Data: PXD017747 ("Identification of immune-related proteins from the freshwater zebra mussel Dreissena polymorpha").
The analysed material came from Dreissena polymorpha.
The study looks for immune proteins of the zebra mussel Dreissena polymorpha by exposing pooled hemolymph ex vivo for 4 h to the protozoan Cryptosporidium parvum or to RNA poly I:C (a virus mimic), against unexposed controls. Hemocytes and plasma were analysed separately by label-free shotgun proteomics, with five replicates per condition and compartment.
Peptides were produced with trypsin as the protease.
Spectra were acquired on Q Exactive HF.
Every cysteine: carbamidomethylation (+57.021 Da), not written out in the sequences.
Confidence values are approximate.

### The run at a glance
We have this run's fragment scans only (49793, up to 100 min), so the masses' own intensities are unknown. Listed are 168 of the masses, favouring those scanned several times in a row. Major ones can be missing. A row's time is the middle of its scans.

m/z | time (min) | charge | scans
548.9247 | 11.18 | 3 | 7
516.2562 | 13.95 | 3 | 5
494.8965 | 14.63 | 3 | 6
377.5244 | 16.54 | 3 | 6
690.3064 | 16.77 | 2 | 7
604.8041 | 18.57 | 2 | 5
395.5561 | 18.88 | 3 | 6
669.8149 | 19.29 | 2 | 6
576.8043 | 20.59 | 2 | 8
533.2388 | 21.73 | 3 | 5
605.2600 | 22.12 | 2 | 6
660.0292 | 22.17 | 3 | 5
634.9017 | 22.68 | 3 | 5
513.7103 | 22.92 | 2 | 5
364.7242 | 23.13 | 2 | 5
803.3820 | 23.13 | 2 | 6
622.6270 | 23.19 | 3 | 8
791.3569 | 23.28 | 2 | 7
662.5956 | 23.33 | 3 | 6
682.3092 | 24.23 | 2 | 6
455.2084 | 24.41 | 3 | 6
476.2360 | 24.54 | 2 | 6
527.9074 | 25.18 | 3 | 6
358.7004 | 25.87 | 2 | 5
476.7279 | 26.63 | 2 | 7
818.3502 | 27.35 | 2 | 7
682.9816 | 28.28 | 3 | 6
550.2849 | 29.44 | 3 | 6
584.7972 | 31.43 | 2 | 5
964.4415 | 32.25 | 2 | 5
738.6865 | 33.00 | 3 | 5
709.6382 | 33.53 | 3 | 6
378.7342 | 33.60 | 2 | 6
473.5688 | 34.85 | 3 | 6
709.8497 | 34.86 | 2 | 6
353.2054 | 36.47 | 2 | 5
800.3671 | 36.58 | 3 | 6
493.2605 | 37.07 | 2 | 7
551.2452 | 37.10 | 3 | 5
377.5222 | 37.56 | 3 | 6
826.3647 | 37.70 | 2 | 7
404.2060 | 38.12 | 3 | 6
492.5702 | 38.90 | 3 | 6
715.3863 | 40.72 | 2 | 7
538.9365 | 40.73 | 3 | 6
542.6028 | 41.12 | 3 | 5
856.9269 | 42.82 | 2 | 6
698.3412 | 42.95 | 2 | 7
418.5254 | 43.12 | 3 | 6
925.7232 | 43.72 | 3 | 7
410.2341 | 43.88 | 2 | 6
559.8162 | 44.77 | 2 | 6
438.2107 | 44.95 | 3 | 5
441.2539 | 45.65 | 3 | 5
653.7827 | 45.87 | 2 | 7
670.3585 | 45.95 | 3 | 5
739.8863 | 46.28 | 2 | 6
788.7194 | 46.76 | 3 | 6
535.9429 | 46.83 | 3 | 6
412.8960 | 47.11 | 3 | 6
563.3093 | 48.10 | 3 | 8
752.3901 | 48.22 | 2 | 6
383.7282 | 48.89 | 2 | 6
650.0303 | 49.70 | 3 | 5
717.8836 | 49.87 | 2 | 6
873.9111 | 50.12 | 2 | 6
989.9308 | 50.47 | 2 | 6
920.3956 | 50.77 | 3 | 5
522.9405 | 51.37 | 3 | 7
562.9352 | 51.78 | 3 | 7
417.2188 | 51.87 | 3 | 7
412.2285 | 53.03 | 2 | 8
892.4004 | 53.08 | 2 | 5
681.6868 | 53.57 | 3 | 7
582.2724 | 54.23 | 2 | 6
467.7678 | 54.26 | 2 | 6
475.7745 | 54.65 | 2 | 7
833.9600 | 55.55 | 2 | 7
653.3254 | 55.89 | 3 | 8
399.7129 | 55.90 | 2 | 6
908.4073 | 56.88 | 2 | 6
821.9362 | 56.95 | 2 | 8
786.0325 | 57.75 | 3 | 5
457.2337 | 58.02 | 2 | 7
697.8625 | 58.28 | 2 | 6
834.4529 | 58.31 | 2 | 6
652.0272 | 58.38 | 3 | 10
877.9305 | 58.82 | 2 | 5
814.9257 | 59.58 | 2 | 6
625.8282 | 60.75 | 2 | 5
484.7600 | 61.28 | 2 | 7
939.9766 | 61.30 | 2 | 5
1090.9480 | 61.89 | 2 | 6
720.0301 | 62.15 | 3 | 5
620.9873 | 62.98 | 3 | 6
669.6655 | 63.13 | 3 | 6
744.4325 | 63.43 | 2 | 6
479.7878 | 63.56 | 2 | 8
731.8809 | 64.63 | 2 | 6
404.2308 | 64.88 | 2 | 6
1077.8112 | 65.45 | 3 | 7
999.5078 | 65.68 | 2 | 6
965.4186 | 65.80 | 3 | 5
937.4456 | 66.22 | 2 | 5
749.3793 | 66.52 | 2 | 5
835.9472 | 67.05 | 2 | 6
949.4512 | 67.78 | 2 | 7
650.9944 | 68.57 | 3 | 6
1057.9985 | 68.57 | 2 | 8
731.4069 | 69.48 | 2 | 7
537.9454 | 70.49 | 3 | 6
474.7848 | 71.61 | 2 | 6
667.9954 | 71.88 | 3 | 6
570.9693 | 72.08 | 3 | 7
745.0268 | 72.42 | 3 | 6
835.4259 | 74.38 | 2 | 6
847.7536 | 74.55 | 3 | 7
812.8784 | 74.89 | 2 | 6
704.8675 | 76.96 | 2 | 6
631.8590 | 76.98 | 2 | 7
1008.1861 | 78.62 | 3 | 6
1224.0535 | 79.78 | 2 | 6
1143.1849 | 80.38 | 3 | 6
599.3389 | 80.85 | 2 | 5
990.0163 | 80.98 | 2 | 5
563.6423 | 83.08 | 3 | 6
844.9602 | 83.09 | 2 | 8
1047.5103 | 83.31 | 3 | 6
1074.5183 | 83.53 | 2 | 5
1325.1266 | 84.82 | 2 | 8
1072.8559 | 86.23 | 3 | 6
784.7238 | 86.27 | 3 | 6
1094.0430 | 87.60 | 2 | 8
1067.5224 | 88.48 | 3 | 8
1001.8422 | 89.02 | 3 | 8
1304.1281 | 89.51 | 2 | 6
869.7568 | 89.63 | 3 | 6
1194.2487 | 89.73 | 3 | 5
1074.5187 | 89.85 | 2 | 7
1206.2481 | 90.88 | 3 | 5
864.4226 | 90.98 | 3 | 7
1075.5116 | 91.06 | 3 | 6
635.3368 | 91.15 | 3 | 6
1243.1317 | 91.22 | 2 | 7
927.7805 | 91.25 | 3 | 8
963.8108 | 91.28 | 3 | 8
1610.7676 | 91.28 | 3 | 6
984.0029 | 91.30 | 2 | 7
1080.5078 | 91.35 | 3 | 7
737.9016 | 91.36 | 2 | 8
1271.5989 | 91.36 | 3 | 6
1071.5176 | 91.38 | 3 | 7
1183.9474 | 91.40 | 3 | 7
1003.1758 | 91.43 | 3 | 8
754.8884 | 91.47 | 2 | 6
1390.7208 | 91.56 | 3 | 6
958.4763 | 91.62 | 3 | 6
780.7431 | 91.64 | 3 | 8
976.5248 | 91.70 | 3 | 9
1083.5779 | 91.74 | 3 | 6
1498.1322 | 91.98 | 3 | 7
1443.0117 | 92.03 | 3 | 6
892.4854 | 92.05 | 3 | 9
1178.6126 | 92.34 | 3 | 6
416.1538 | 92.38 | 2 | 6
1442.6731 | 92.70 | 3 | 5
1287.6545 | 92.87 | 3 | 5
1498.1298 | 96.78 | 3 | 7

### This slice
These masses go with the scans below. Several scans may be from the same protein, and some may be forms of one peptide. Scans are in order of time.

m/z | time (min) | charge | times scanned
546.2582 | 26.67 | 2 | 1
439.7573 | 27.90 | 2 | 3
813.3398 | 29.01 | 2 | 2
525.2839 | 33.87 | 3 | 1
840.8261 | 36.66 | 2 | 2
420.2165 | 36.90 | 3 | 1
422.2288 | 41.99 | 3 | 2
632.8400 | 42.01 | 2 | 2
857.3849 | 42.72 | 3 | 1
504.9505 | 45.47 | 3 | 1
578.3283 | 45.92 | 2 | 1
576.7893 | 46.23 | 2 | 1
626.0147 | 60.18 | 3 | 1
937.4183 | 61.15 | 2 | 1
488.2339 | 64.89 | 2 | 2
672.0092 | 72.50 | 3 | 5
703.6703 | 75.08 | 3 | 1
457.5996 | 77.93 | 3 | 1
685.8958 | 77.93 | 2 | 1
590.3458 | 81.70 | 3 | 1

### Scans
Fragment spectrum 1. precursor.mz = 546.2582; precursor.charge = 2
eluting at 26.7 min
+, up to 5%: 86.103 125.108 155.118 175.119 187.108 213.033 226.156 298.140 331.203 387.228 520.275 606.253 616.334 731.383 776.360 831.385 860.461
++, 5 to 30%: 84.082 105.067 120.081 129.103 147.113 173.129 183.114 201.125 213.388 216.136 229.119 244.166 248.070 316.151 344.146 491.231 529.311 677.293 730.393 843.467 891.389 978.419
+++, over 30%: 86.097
Fragment assignments: 147.113 is y1 | 244.166 is y2 | 331.203 is y3 | 491.231 is y4 | 606.253 is y5 | 677.293 is y6 | 776.360 is y7 | 891.389 is y8 | 978.419 is y9 | 201.125 is b2 | 316.151 is b3 | 129.103 is y1-H2O | 226.156 is y2-H2O | 183.114 is b2-H2O | 298.140 is b3-H2O | 173.129 is a2 | 248.070 is int. CS | 84.082 is Imm-K-NH3 | 86.097 is Imm-L/I
Likeliest peptide: LSDVAN[+0.9840]CSPK
How sure: 99%
From: Uncharacterized protein (DPMN_172585, A0A9D4E3Y1)

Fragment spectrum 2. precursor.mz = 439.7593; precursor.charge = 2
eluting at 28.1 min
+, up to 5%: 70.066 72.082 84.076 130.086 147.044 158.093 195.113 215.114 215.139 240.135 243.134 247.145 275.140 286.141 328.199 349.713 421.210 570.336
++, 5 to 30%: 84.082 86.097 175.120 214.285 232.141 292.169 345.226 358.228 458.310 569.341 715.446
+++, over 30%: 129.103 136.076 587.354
Fragment assignments: 175.120 is y1 | 232.141 is y2 | 345.226 is y3 | 458.310 is y4 | 587.354 is y5 | 715.446 is y6 | 358.228 is y6++ | 292.169 is b2 | 421.210 is b3 | 158.093 is y1-NH3 | 215.114 is y2-NH3 | 328.199 is y3-NH3 | 569.341 is y5-H2O | 349.713 is y6-NH3++ | 275.140 is b2-NH3 | 215.139 is int. EL-CO | 243.134 is int. EL | 84.082 is Imm-K-NH3 | 86.097 is Imm-L/I | 136.076 is Imm-Y
Likeliest peptide: YKELLGR
How sure: 99%
From: NTR domain-containing protein (DPMN_186243, A0A9D4I807)

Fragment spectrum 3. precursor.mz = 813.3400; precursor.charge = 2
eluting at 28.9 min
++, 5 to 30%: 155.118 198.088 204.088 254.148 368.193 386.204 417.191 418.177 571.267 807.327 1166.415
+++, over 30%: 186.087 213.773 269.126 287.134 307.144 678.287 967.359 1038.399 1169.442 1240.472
Fragment assignments: 307.144 is y2 | 678.287 is y6 | 807.327 is y7 | 967.359 is y8 | 1038.399 is y9 | 1169.442 is y10 | 1240.472 is y11 | 186.087 is b2 | 287.134 is b3 | 386.204 is b4 | 417.191 is y3-H2O | 418.177 is y3-NH3 | 269.126 is b3-H2O | 368.193 is b4-H2O
Likeliest peptide: ANTVAMACEGGEQCK
How sure: 99%
From: NTR domain-containing protein (DPMN_186243, A0A9D4I807)

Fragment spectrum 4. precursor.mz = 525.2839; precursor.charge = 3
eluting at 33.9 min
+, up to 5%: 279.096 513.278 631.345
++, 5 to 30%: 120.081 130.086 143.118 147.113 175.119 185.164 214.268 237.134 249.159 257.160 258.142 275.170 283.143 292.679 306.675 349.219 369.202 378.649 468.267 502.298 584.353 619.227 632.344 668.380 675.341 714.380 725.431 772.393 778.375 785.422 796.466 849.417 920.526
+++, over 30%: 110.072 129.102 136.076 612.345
Fragment assignments: 147.113 is y1 | 275.170 is y2 | 502.298 is y4 | 631.345 is y5 | 778.375 is y6 | 849.417 is y7 | 612.345 is b5 | 306.675 is b5++ | 725.431 is b6 | 796.466 is b7 | 714.380 is b12++ | 129.102 is y1-H2O | 130.086 is y1-NH3 | 257.160 is y2-H2O | 258.142 is y2-NH3 | 185.164 is a2 | 584.353 is a5 | 513.278 is int. IRNE
Likeliest peptide: VIRNELAM[+15.9949]ENLQK
How sure: 99%
From: Uncharacterized protein (DPMN_138165, A0A9D4G6M0)

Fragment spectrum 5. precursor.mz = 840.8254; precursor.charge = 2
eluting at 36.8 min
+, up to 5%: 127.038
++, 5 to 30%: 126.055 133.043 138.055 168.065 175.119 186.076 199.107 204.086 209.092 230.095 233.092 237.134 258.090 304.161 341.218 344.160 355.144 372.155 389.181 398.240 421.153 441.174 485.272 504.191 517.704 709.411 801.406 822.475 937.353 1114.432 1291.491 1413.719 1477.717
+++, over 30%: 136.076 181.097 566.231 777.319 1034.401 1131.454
Fragment assignments: 175.119 is y1 | 304.161 is y2 | 777.319 is y6 | 937.353 is y7 | 1034.401 is y8 | 517.704 is y8++ | 1131.454 is y9 | 566.231 is y9++ | 1291.491 is y10 | 1114.432 is y9-NH3 | 209.092 is b2-H2O | 372.155 is b3-H2O | 199.107 is a2 | 230.095 is int. CP-CO | 258.090 is int. CP | 355.144 is int. CPP | 421.153 is int. PYC | 133.043 is Imm-C(cam) | 136.076 is Imm-Y
Likeliest peptide: EPYCPPCPSCEER
How sure: 99%
From: Uncharacterized protein (DPMN_138165, A0A9D4G6M0)

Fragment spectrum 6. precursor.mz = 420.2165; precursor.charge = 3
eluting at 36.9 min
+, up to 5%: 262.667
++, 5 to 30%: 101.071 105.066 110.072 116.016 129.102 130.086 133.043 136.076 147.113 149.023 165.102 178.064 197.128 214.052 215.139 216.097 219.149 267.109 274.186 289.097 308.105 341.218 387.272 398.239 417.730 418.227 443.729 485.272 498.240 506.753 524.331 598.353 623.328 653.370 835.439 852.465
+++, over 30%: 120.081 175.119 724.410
Fragment assignments: 175.119 is y1 | 274.186 is y2 | 387.272 is y3 | 524.331 is y4 | 262.667 is y4++ | 653.370 is y5 | 724.410 is y6 | 852.465 is y7 | 506.753 is y8++ | 835.439 is y7-NH3 | 417.730 is y7-H2O++ | 418.227 is y7-NH3++ | 498.240 is y8-NH3++ | 219.149 is a2 | 267.109 is int. EH | 289.097 is int. CQ | 308.105 is int. FC | 101.071 is Imm-Q | 110.072 is Imm-H | 120.081 is Imm-F | 133.043 is Imm-C(cam)
Likeliest peptide: VFCQAEHLVR
How sure: 99%
From: Uncharacterized protein (DPMN_189342, A0A9D4I9E0)
Probable co-eluting peptide: ELLSGPPK (2+), giving 147.113 is y1 | 341.218 is y3 | 398.239 is y4 | 485.272 is y5 | 598.353 is y6

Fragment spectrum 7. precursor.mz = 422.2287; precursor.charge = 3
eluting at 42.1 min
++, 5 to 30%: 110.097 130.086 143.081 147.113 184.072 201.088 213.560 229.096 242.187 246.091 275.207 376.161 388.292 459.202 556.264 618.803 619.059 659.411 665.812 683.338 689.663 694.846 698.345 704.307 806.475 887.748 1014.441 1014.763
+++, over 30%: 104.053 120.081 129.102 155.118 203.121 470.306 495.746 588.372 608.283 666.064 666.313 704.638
Fragment assignments: 147.113 is y1 | 275.207 is y2 | 388.292 is y3 | 588.372 is y5 | 659.411 is y6 | 806.475 is y7 | 459.202 is b4 | 129.102 is y1-H2O | 130.086 is y1-NH3 | 203.121 is a2 | 376.161 is int. NNF | 104.053 is Imm-M | 120.081 is Imm-F
Likeliest peptide: VMNNFAAELKK
How sure: 99%
From: NTR domain-containing protein (DPMN_186243, A0A9D4I807)

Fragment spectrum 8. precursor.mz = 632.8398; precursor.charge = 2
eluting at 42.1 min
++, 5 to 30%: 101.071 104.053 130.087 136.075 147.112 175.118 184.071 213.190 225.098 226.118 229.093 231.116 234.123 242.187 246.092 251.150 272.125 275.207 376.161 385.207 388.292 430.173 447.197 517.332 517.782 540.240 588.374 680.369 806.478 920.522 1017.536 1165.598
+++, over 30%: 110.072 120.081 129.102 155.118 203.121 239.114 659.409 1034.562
The same neutral mass as scan 7, in a different charge state and at about the same time. Recurring here: that scan's y1, y2, y3, y5, y6 and y7.
Fragment assignments: 147.112 is y1 | 275.207 is y2 | 388.292 is y3 | 517.332 is y4 | 588.374 is y5 | 659.409 is y6 | 806.478 is y7 | 920.522 is y8 | 1034.562 is y9 | 517.782 is y9++ | 1165.598 is y10 | 231.116 is b2 | 129.102 is y1-H2O | 130.087 is y1-NH3 | 1017.536 is y9-NH3 | 203.121 is a2 | 229.093 is int. NN | 242.187 is int. LK | 246.092 is int. MN | 272.125 is int. AAE | 376.161 is int. NNF | 385.207 is int. AAEL | 447.197 is int. NNFA | 104.053 is Imm-M | 120.081 is Imm-F
Likeliest peptide: VMNNFAAELKK
How sure: 99%
From: NTR domain-containing protein (DPMN_186243, A0A9D4I807)

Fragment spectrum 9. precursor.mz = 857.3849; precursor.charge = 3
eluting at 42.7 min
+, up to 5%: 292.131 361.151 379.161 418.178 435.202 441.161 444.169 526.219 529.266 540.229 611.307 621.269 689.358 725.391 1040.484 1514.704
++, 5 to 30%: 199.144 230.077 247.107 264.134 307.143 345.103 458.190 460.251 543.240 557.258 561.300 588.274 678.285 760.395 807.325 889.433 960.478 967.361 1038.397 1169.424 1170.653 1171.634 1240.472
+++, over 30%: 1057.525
Against scan 3, the neutral mass is about 944.47 Da heavier. Recurring here: that scan's y2, y6, y7, y8, y9, y10 and y11.
Fragment assignments: 307.143 is y2 | 435.202 is y3 | 621.269 is y5 | 678.285 is y6 | 807.325 is y7 | 967.361 is y8 | 1038.397 is y9 | 1169.424 is y10 | 1240.472 is y11 | 292.131 is b2 | 379.161 is b3 | 418.178 is y3-NH3 | 361.151 is b3-H2O | 588.274 is b5-H2O | 264.134 is a2
Likeliest peptide: QYSINPNKANTVAMACEGGEQCK
How sure: 99%
From: NTR domain-containing protein (DPMN_186243, A0A9D4I807)

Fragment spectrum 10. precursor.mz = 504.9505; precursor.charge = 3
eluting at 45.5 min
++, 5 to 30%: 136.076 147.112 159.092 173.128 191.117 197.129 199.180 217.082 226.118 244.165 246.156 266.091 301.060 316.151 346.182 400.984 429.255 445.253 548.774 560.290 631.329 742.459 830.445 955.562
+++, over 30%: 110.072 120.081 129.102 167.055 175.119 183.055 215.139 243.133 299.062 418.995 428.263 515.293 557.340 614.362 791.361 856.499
Fragment assignments: 175.119 is y1 | 428.263 is y4 | 515.293 is y5 | 614.362 is y6 | 742.459 is y7 | 856.499 is y8 | 955.562 is y9 | 243.133 is b2 | 215.139 is a2 | 316.151 is int. TDV
Likeliest peptide: LETDVVNKVSPVGR
How sure: 99%
From: Uncharacterized protein (DPMN_189342, A0A9D4I9E0)

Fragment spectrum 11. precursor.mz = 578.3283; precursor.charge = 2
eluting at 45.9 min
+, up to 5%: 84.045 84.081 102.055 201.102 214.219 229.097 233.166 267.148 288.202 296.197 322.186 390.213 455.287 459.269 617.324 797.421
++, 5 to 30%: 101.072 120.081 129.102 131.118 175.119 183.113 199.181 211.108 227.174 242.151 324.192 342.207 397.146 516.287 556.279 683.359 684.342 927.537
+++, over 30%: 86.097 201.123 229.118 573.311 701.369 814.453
Fragment assignments: 175.119 is y1 | 288.202 is y2 | 459.269 is y4 | 516.287 is y5 | 573.311 is y6 | 701.369 is y7 | 814.453 is y8 | 927.537 is y9 | 229.118 is b2 | 342.207 is b3 | 455.287 is b4 | 556.279 is y6-NH3 | 684.342 is y7-NH3 | 797.421 is y8-NH3 | 211.108 is b2-H2O | 324.192 is b3-H2O | 102.055 is a1 | 201.123 is a2 | 199.181 is int. LL-CO | 227.174 is int. LL | 242.151 is int. LQ | 84.045 is Imm-E-H2O | 86.097 is Imm-L/I | 101.072 is Imm-Q
Likeliest peptide: EVLLQGGGNIR
How sure: 99%
From: NTR domain-containing protein (DPMN_186243, A0A9D4I807)

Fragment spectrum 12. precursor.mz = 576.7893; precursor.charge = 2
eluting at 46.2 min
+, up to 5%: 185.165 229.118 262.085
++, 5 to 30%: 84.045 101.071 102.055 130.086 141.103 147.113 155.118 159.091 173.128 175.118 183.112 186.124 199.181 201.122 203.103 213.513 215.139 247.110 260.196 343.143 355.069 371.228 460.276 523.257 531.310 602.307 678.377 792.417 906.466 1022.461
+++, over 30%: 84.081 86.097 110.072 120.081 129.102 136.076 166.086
Fragment assignments: 147.113 is y1 | 260.196 is y2 | 460.276 is y4 | 531.310 is y5 | 678.377 is y6 | 792.417 is y7 | 906.466 is y8 | 247.110 is b2 | 129.102 is y1-H2O | 130.086 is y1-NH3 | 371.228 is y3-H2O | 183.112 is b2-CH4SO | 343.143 is b3-H2O | 84.045 is Imm-E-H2O | 84.081 is Imm-K-NH3 | 86.097 is Imm-L/I | 102.055 is Imm-E | 120.081 is Imm-F
Likeliest peptide: VM[+15.9949]NNFAAELK
How sure: 99%
From: NTR domain-containing protein (DPMN_186243, A0A9D4I807)

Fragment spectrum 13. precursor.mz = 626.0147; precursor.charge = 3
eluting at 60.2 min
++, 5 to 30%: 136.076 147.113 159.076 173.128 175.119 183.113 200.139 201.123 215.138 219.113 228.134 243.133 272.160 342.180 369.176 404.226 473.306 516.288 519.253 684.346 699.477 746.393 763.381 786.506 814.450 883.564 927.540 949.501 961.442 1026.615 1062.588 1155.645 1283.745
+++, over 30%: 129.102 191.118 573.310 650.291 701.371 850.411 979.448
Against scan 11, this peptide measures about 720.38 Da heavier. The peaks in common include scan 11's y1, y5, y6, y7, y8 and y9. Moved by the same mass: that scan's b2 to 949.501 (b9 here), b3 to 1062.588 (b10 here).
Fragment assignments: 175.119 is y1 | 516.288 is y5 | 573.310 is y6 | 701.371 is y7 | 814.450 is y8 | 927.540 is y9 | 1026.615 is y10 | 1155.645 is y11 | 1283.745 is y12 | 219.113 is b2 | 949.501 is b9 | 1062.588 is b10 | 684.346 is y7-NH3 | 191.118 is a2 | 159.076 is int. AS | 173.128 is int. TV-CO | 183.113 is int. TV-H2O | 200.139 is int. NI-CO | 201.123 is int. TV | 228.134 is int. NI | 342.180 is int. GGNI
Likeliest peptide: FASSTVKEVLLQGGGNIR
How sure: 99%
From: NTR domain-containing protein (DPMN_186243, A0A9D4I807)
Probable co-eluting peptide: YKPTDATTNPSLILAAAK (3+), giving 147.113 is y1 | 473.306 is y5 | 699.477 is y7 | 786.506 is y8 | 883.564 is y9

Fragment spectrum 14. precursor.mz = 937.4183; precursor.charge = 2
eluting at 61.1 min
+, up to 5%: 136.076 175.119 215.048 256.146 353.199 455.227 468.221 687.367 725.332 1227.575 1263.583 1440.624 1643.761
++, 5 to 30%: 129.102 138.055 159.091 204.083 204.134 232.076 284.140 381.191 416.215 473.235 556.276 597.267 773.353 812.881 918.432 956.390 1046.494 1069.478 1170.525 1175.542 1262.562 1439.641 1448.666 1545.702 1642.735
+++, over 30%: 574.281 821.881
Fragment assignments: 204.134 is y2 | 416.215 is y4 | 473.235 is y5 | 574.281 is y6 | 687.367 is y7 | 918.432 is y9 | 1046.494 is y11 | 1175.542 is y12 | 1262.562 is y13 | 1448.666 is y14 | 1545.702 is y15 | 773.353 is y15++ | 1642.735 is y16 | 821.881 is y16++ | 232.076 is b2 | 956.390 is b9 | 129.102 is y1-H2O | 455.227 is y5-H2O | 556.276 is y6-H2O | 812.881 is y16-H2O++ | 1440.624 is b14-H2O | 204.083 is a2 | 256.146 is int. PW-CO | 284.140 is int. PW | 381.191 is int. PPW | 468.221 is int. PPWS | 597.267 is int. PPWSE | 159.091 is Imm-W
Likeliest peptide: ACPPWSEGACAITGPDGK
How sure: 99%
From: MRH domain-containing protein (DPMN_052498, A0A9D4CJT2)

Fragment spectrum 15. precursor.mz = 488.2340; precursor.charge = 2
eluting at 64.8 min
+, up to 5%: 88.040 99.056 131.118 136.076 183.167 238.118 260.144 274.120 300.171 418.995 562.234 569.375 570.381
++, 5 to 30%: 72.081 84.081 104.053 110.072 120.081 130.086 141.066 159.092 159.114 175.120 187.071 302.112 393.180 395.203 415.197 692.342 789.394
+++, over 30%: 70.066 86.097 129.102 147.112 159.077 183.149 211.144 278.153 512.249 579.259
Fragment assignments: 147.112 is y1 | 278.153 is y2 | 393.180 is y3 | 579.259 is y4 | 692.342 is y5 | 789.394 is y6 | 395.203 is y6++ | 187.071 is b2 | 129.102 is y1-H2O | 130.086 is y1-NH3 | 260.144 is y2-H2O | 562.234 is y4-NH3 | 88.040 is a1 | 159.077 is a2 | 183.149 is int. PI-CO | 211.144 is int. PI | 274.120 is int. WD-CO | 300.171 is int. IW | 302.112 is int. WD | 415.197 is int. IWD | 512.249 is int. PIWD | 70.066 is Imm-P | 84.081 is Imm-K-NH3 | 86.097 is Imm-L/I | 104.053 is Imm-M | 159.092 is Imm-W
Likeliest peptide: DAPIWDMK
How sure: 99%
From: Uncharacterized protein (DPMN_107734, A0A9D4K786)

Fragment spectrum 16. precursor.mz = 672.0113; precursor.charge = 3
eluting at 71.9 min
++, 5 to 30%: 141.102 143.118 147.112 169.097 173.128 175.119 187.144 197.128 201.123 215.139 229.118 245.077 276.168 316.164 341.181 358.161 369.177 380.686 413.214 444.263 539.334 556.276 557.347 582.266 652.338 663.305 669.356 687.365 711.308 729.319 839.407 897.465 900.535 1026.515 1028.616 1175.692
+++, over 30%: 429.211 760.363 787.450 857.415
Fragment assignments: 147.112 is y1 | 413.214 is y3 | 663.305 is y5 | 760.363 is y6 | 380.686 is y6++ | 857.415 is y7 | 429.211 is y7++ | 687.365 is b7 | 839.407 is y7-H2O | 369.177 is b4-NH3 | 556.276 is b6-H2O | 669.356 is b7-H2O | 897.465 is b9-H2O | 1026.515 is b10-H2O | 173.128 is int. IS-CO | 187.144 is int. TL-CO | 197.128 is int. TL-H2O | 201.123 is int. IS | 215.139 is int. TL | 229.118 is int. LD | 245.077 is int. DE | 358.161 is int. LDE | 582.266 is int. PPSYH | 711.308 is int. PPSYHE
Likeliest peptide: QSGISTLLDEIPPSYHEK
How sure: 40%
Alternative assignments: other [60%]

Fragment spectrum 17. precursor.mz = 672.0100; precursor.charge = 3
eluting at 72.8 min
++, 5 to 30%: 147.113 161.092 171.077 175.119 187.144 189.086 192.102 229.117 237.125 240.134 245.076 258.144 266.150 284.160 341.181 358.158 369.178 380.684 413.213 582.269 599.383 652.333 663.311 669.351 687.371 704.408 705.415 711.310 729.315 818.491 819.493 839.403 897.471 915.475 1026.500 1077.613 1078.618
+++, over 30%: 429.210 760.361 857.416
Fragment assignments: 147.113 is y1 | 413.213 is y3 | 663.311 is y5 | 760.361 is y6 | 380.684 is y6++ | 857.416 is y7 | 429.210 is y7++ | 687.371 is b7 | 915.475 is b9 | 258.144 is y2-H2O | 839.403 is y7-H2O | 369.178 is b4-NH3 | 669.351 is b7-H2O | 897.471 is b9-H2O | 1026.500 is b10-H2O | 161.092 is int. ST-CO | 171.077 is int. ST-H2O | 189.086 is int. ST | 229.117 is int. LD | 245.076 is int. DE | 358.158 is int. LDE | 582.269 is int. PPSYH | 711.310 is int. PPSYHE
Likeliest peptide: QSGISTLLDEIPPSYHEK
How sure: 40%
Alternative assignments: other [60%]

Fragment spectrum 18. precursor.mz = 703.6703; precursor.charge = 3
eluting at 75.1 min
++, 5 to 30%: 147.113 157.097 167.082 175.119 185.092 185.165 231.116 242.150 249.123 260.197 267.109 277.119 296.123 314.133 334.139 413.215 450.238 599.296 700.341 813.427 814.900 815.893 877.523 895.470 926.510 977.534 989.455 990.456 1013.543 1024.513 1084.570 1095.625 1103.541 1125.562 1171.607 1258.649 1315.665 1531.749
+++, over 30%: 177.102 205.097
Fragment assignments: 147.113 is y1 | 413.215 is y3 | 599.296 is y4 | 700.341 is y5 | 813.427 is y6 | 926.510 is y7 | 1013.543 is y8 | 1084.570 is y9 | 1171.607 is y10 | 1258.649 is y11 | 1315.665 is y12 | 1531.749 is y14 | 814.900 is y15++ | 205.097 is b2 | 334.139 is b3 | 177.102 is a2 | 157.097 is int. PS-CO | 167.082 is int. PS-H2O | 185.092 is int. PS | 249.123 is int. FE-CO | 267.109 is int. HE | 277.119 is int. FE | 296.123 is int. PSE-H2O | 314.133 is int. PSE
Likeliest peptide: GFEFPSEGSSASLLTWHEK
How sure: 99%
From: Actin-related protein 2/3 complex subunit 5 (DPMN_111795, A0A9D4KEX7)

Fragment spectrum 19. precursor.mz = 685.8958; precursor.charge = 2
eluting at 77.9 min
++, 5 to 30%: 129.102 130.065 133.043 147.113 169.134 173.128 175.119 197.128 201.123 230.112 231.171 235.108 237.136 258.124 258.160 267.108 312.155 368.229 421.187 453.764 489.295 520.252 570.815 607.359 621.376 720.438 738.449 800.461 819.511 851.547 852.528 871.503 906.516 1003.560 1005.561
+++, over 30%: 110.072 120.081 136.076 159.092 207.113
Fragment assignments: 231.171 is y2 | 368.229 is y3 | 738.449 is y6 | 235.108 is b2 | 421.187 is b3 | 520.252 is b4 | 1003.560 is b8 | 570.815 is b9++ | 720.438 is y6-H2O | 207.113 is a2 | 237.136 is int. HV | 258.124 is int. AW | 267.108 is int. EH | 110.072 is Imm-H | 136.076 is Imm-Y | 159.092 is Imm-W
Likeliest peptide: YAWVLKLEHVL
How sure: 99%
From: alpha-L-fucosidase (DPMN_005267, A0A9D4RWN6)

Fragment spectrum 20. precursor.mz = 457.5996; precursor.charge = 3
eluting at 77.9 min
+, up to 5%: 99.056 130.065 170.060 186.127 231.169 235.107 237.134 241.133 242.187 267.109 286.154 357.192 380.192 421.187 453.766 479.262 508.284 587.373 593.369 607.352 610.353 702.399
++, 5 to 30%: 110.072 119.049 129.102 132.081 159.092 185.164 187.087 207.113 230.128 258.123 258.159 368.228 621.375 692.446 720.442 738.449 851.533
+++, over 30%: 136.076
Same neutral mass as scan 19, in a different charge state and at about the same time. Recurring here: that scan's b2, b3, y2, y3 and y6.
Fragment assignments: 231.169 is y2 | 368.228 is y3 | 610.353 is y5 | 738.449 is y6 | 851.533 is y7 | 235.107 is b2 | 421.187 is b3 | 479.262 is y4-H2O | 720.442 is y6-H2O | 207.113 is a2 | 230.128 is int. AW-CO | 237.134 is int. HV | 242.187 is int. LK | 258.123 is int. AW | 258.159 is int. WV-CO | 267.109 is int. EH | 286.154 is int. WV | 357.192 is int. AWV | 380.192 is int. LEH | 508.284 is int. KLEH | 110.072 is Imm-H | 136.076 is Imm-Y | 159.092 is Imm-W
Likeliest peptide: YAWVLKLEHVL
How sure: 99%
From: alpha-L-fucosidase (DPMN_005267, A0A9D4RWN6)

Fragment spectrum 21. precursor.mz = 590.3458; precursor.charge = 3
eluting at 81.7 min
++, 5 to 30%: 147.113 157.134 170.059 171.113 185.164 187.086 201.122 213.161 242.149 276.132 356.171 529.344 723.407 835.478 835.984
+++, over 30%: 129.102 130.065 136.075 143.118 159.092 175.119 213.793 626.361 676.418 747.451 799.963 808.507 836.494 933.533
Fragment assignments: 175.119 is y1 | 529.344 is y4 | 676.418 is y5 | 747.451 is y6 | 933.533 is y7 | 799.963 is y13++ | 835.478 is y14++ | 171.113 is b2 | 242.149 is b3 | 626.361 is b6 | 723.407 is b7 | 836.494 is b8 | 143.118 is a2 | 808.507 is a8 | 276.132 is int. FQ | 159.092 is Imm-W | 835.984 is y14++ 13C
Likeliest peptide: VAALRDPIWAFQLLR
How sure: 99%
From: Transglutaminase-like domain-containing protein (DPMN_176561, A0A9D4E8L1)

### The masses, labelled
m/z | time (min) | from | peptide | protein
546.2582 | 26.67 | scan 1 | LSDVAN[+0.9840]CSPK | Uncharacterized protein (A0A9D4E3Y1)
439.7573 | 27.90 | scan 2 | YKELLGR | NTR domain-containing protein (A0A9D4I807)
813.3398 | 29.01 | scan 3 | ANTVAMACEGGEQCK | NTR domain-containing protein (A0A9D4I807)
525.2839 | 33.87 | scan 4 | VIRNELAM[+15.9949]ENLQK | Uncharacterized protein (A0A9D4G6M0)
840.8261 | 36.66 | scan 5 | EPYCPPCPSCEER | Uncharacterized protein (A0A9D4G6M0)
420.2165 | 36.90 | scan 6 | VFCQAEHLVR | Uncharacterized protein (A0A9D4I9E0)
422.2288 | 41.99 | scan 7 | VMNNFAAELKK | NTR domain-containing protein (A0A9D4I807)
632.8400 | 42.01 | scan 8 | VMNNFAAELKK | NTR domain-containing protein (A0A9D4I807)
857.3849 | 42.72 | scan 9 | QYSINPNKANTVAMACEGGEQCK | NTR domain-containing protein (A0A9D4I807)
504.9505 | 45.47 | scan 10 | LETDVVNKVSPVGR | Uncharacterized protein (A0A9D4I9E0)
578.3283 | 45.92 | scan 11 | EVLLQGGGNIR | NTR domain-containing protein (A0A9D4I807)
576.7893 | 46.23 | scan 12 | VM[+15.9949]NNFAAELK | NTR domain-containing protein (A0A9D4I807)
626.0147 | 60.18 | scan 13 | FASSTVKEVLLQGGGNIR | NTR domain-containing protein (A0A9D4I807)
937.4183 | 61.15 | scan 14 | ACPPWSEGACAITGPDGK | MRH domain-containing protein (A0A9D4CJT2)
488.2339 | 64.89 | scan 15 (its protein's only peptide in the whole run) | DAPIWDMK | Uncharacterized protein (A0A9D4K786) (rests on one peptide)
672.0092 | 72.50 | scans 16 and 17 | QSGISTLLDEIPPSYHEK (only a guess) | -
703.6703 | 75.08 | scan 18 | GFEFPSEGSSASLLTWHEK | Actin-related protein 2/3 complex subunit 5 (A0A9D4KEX7)
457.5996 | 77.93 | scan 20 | YAWVLKLEHVL | alpha-L-fucosidase (A0A9D4RWN6)
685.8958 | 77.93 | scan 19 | YAWVLKLEHVL | alpha-L-fucosidase (A0A9D4RWN6)
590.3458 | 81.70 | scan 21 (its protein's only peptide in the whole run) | VAALRDPIWAFQLLR | Transglutaminase-like domain-containing protein (A0A9D4E8L1) (rests on one peptide)

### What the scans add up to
- Scans 2, 3, 7, 8, 9, 11, 12 and 13: 7 peptides of NTR domain-containing protein (DPMN_186243, A0A9D4I807). These scans cover residues 91-113, 184-201 and 250-267 of its 273 residues.
- Scans 4 and 5: 2 peptides of Uncharacterized protein (DPMN_138165, A0A9D4G6M0). These scans cover residues 22-34 and 39-51 of its 97 residues.
- Scans 6 and 10: 2 peptides of Uncharacterized protein (DPMN_189342, A0A9D4I9E0). These scans cover residues 133-146 and 692-701 of its 770 residues.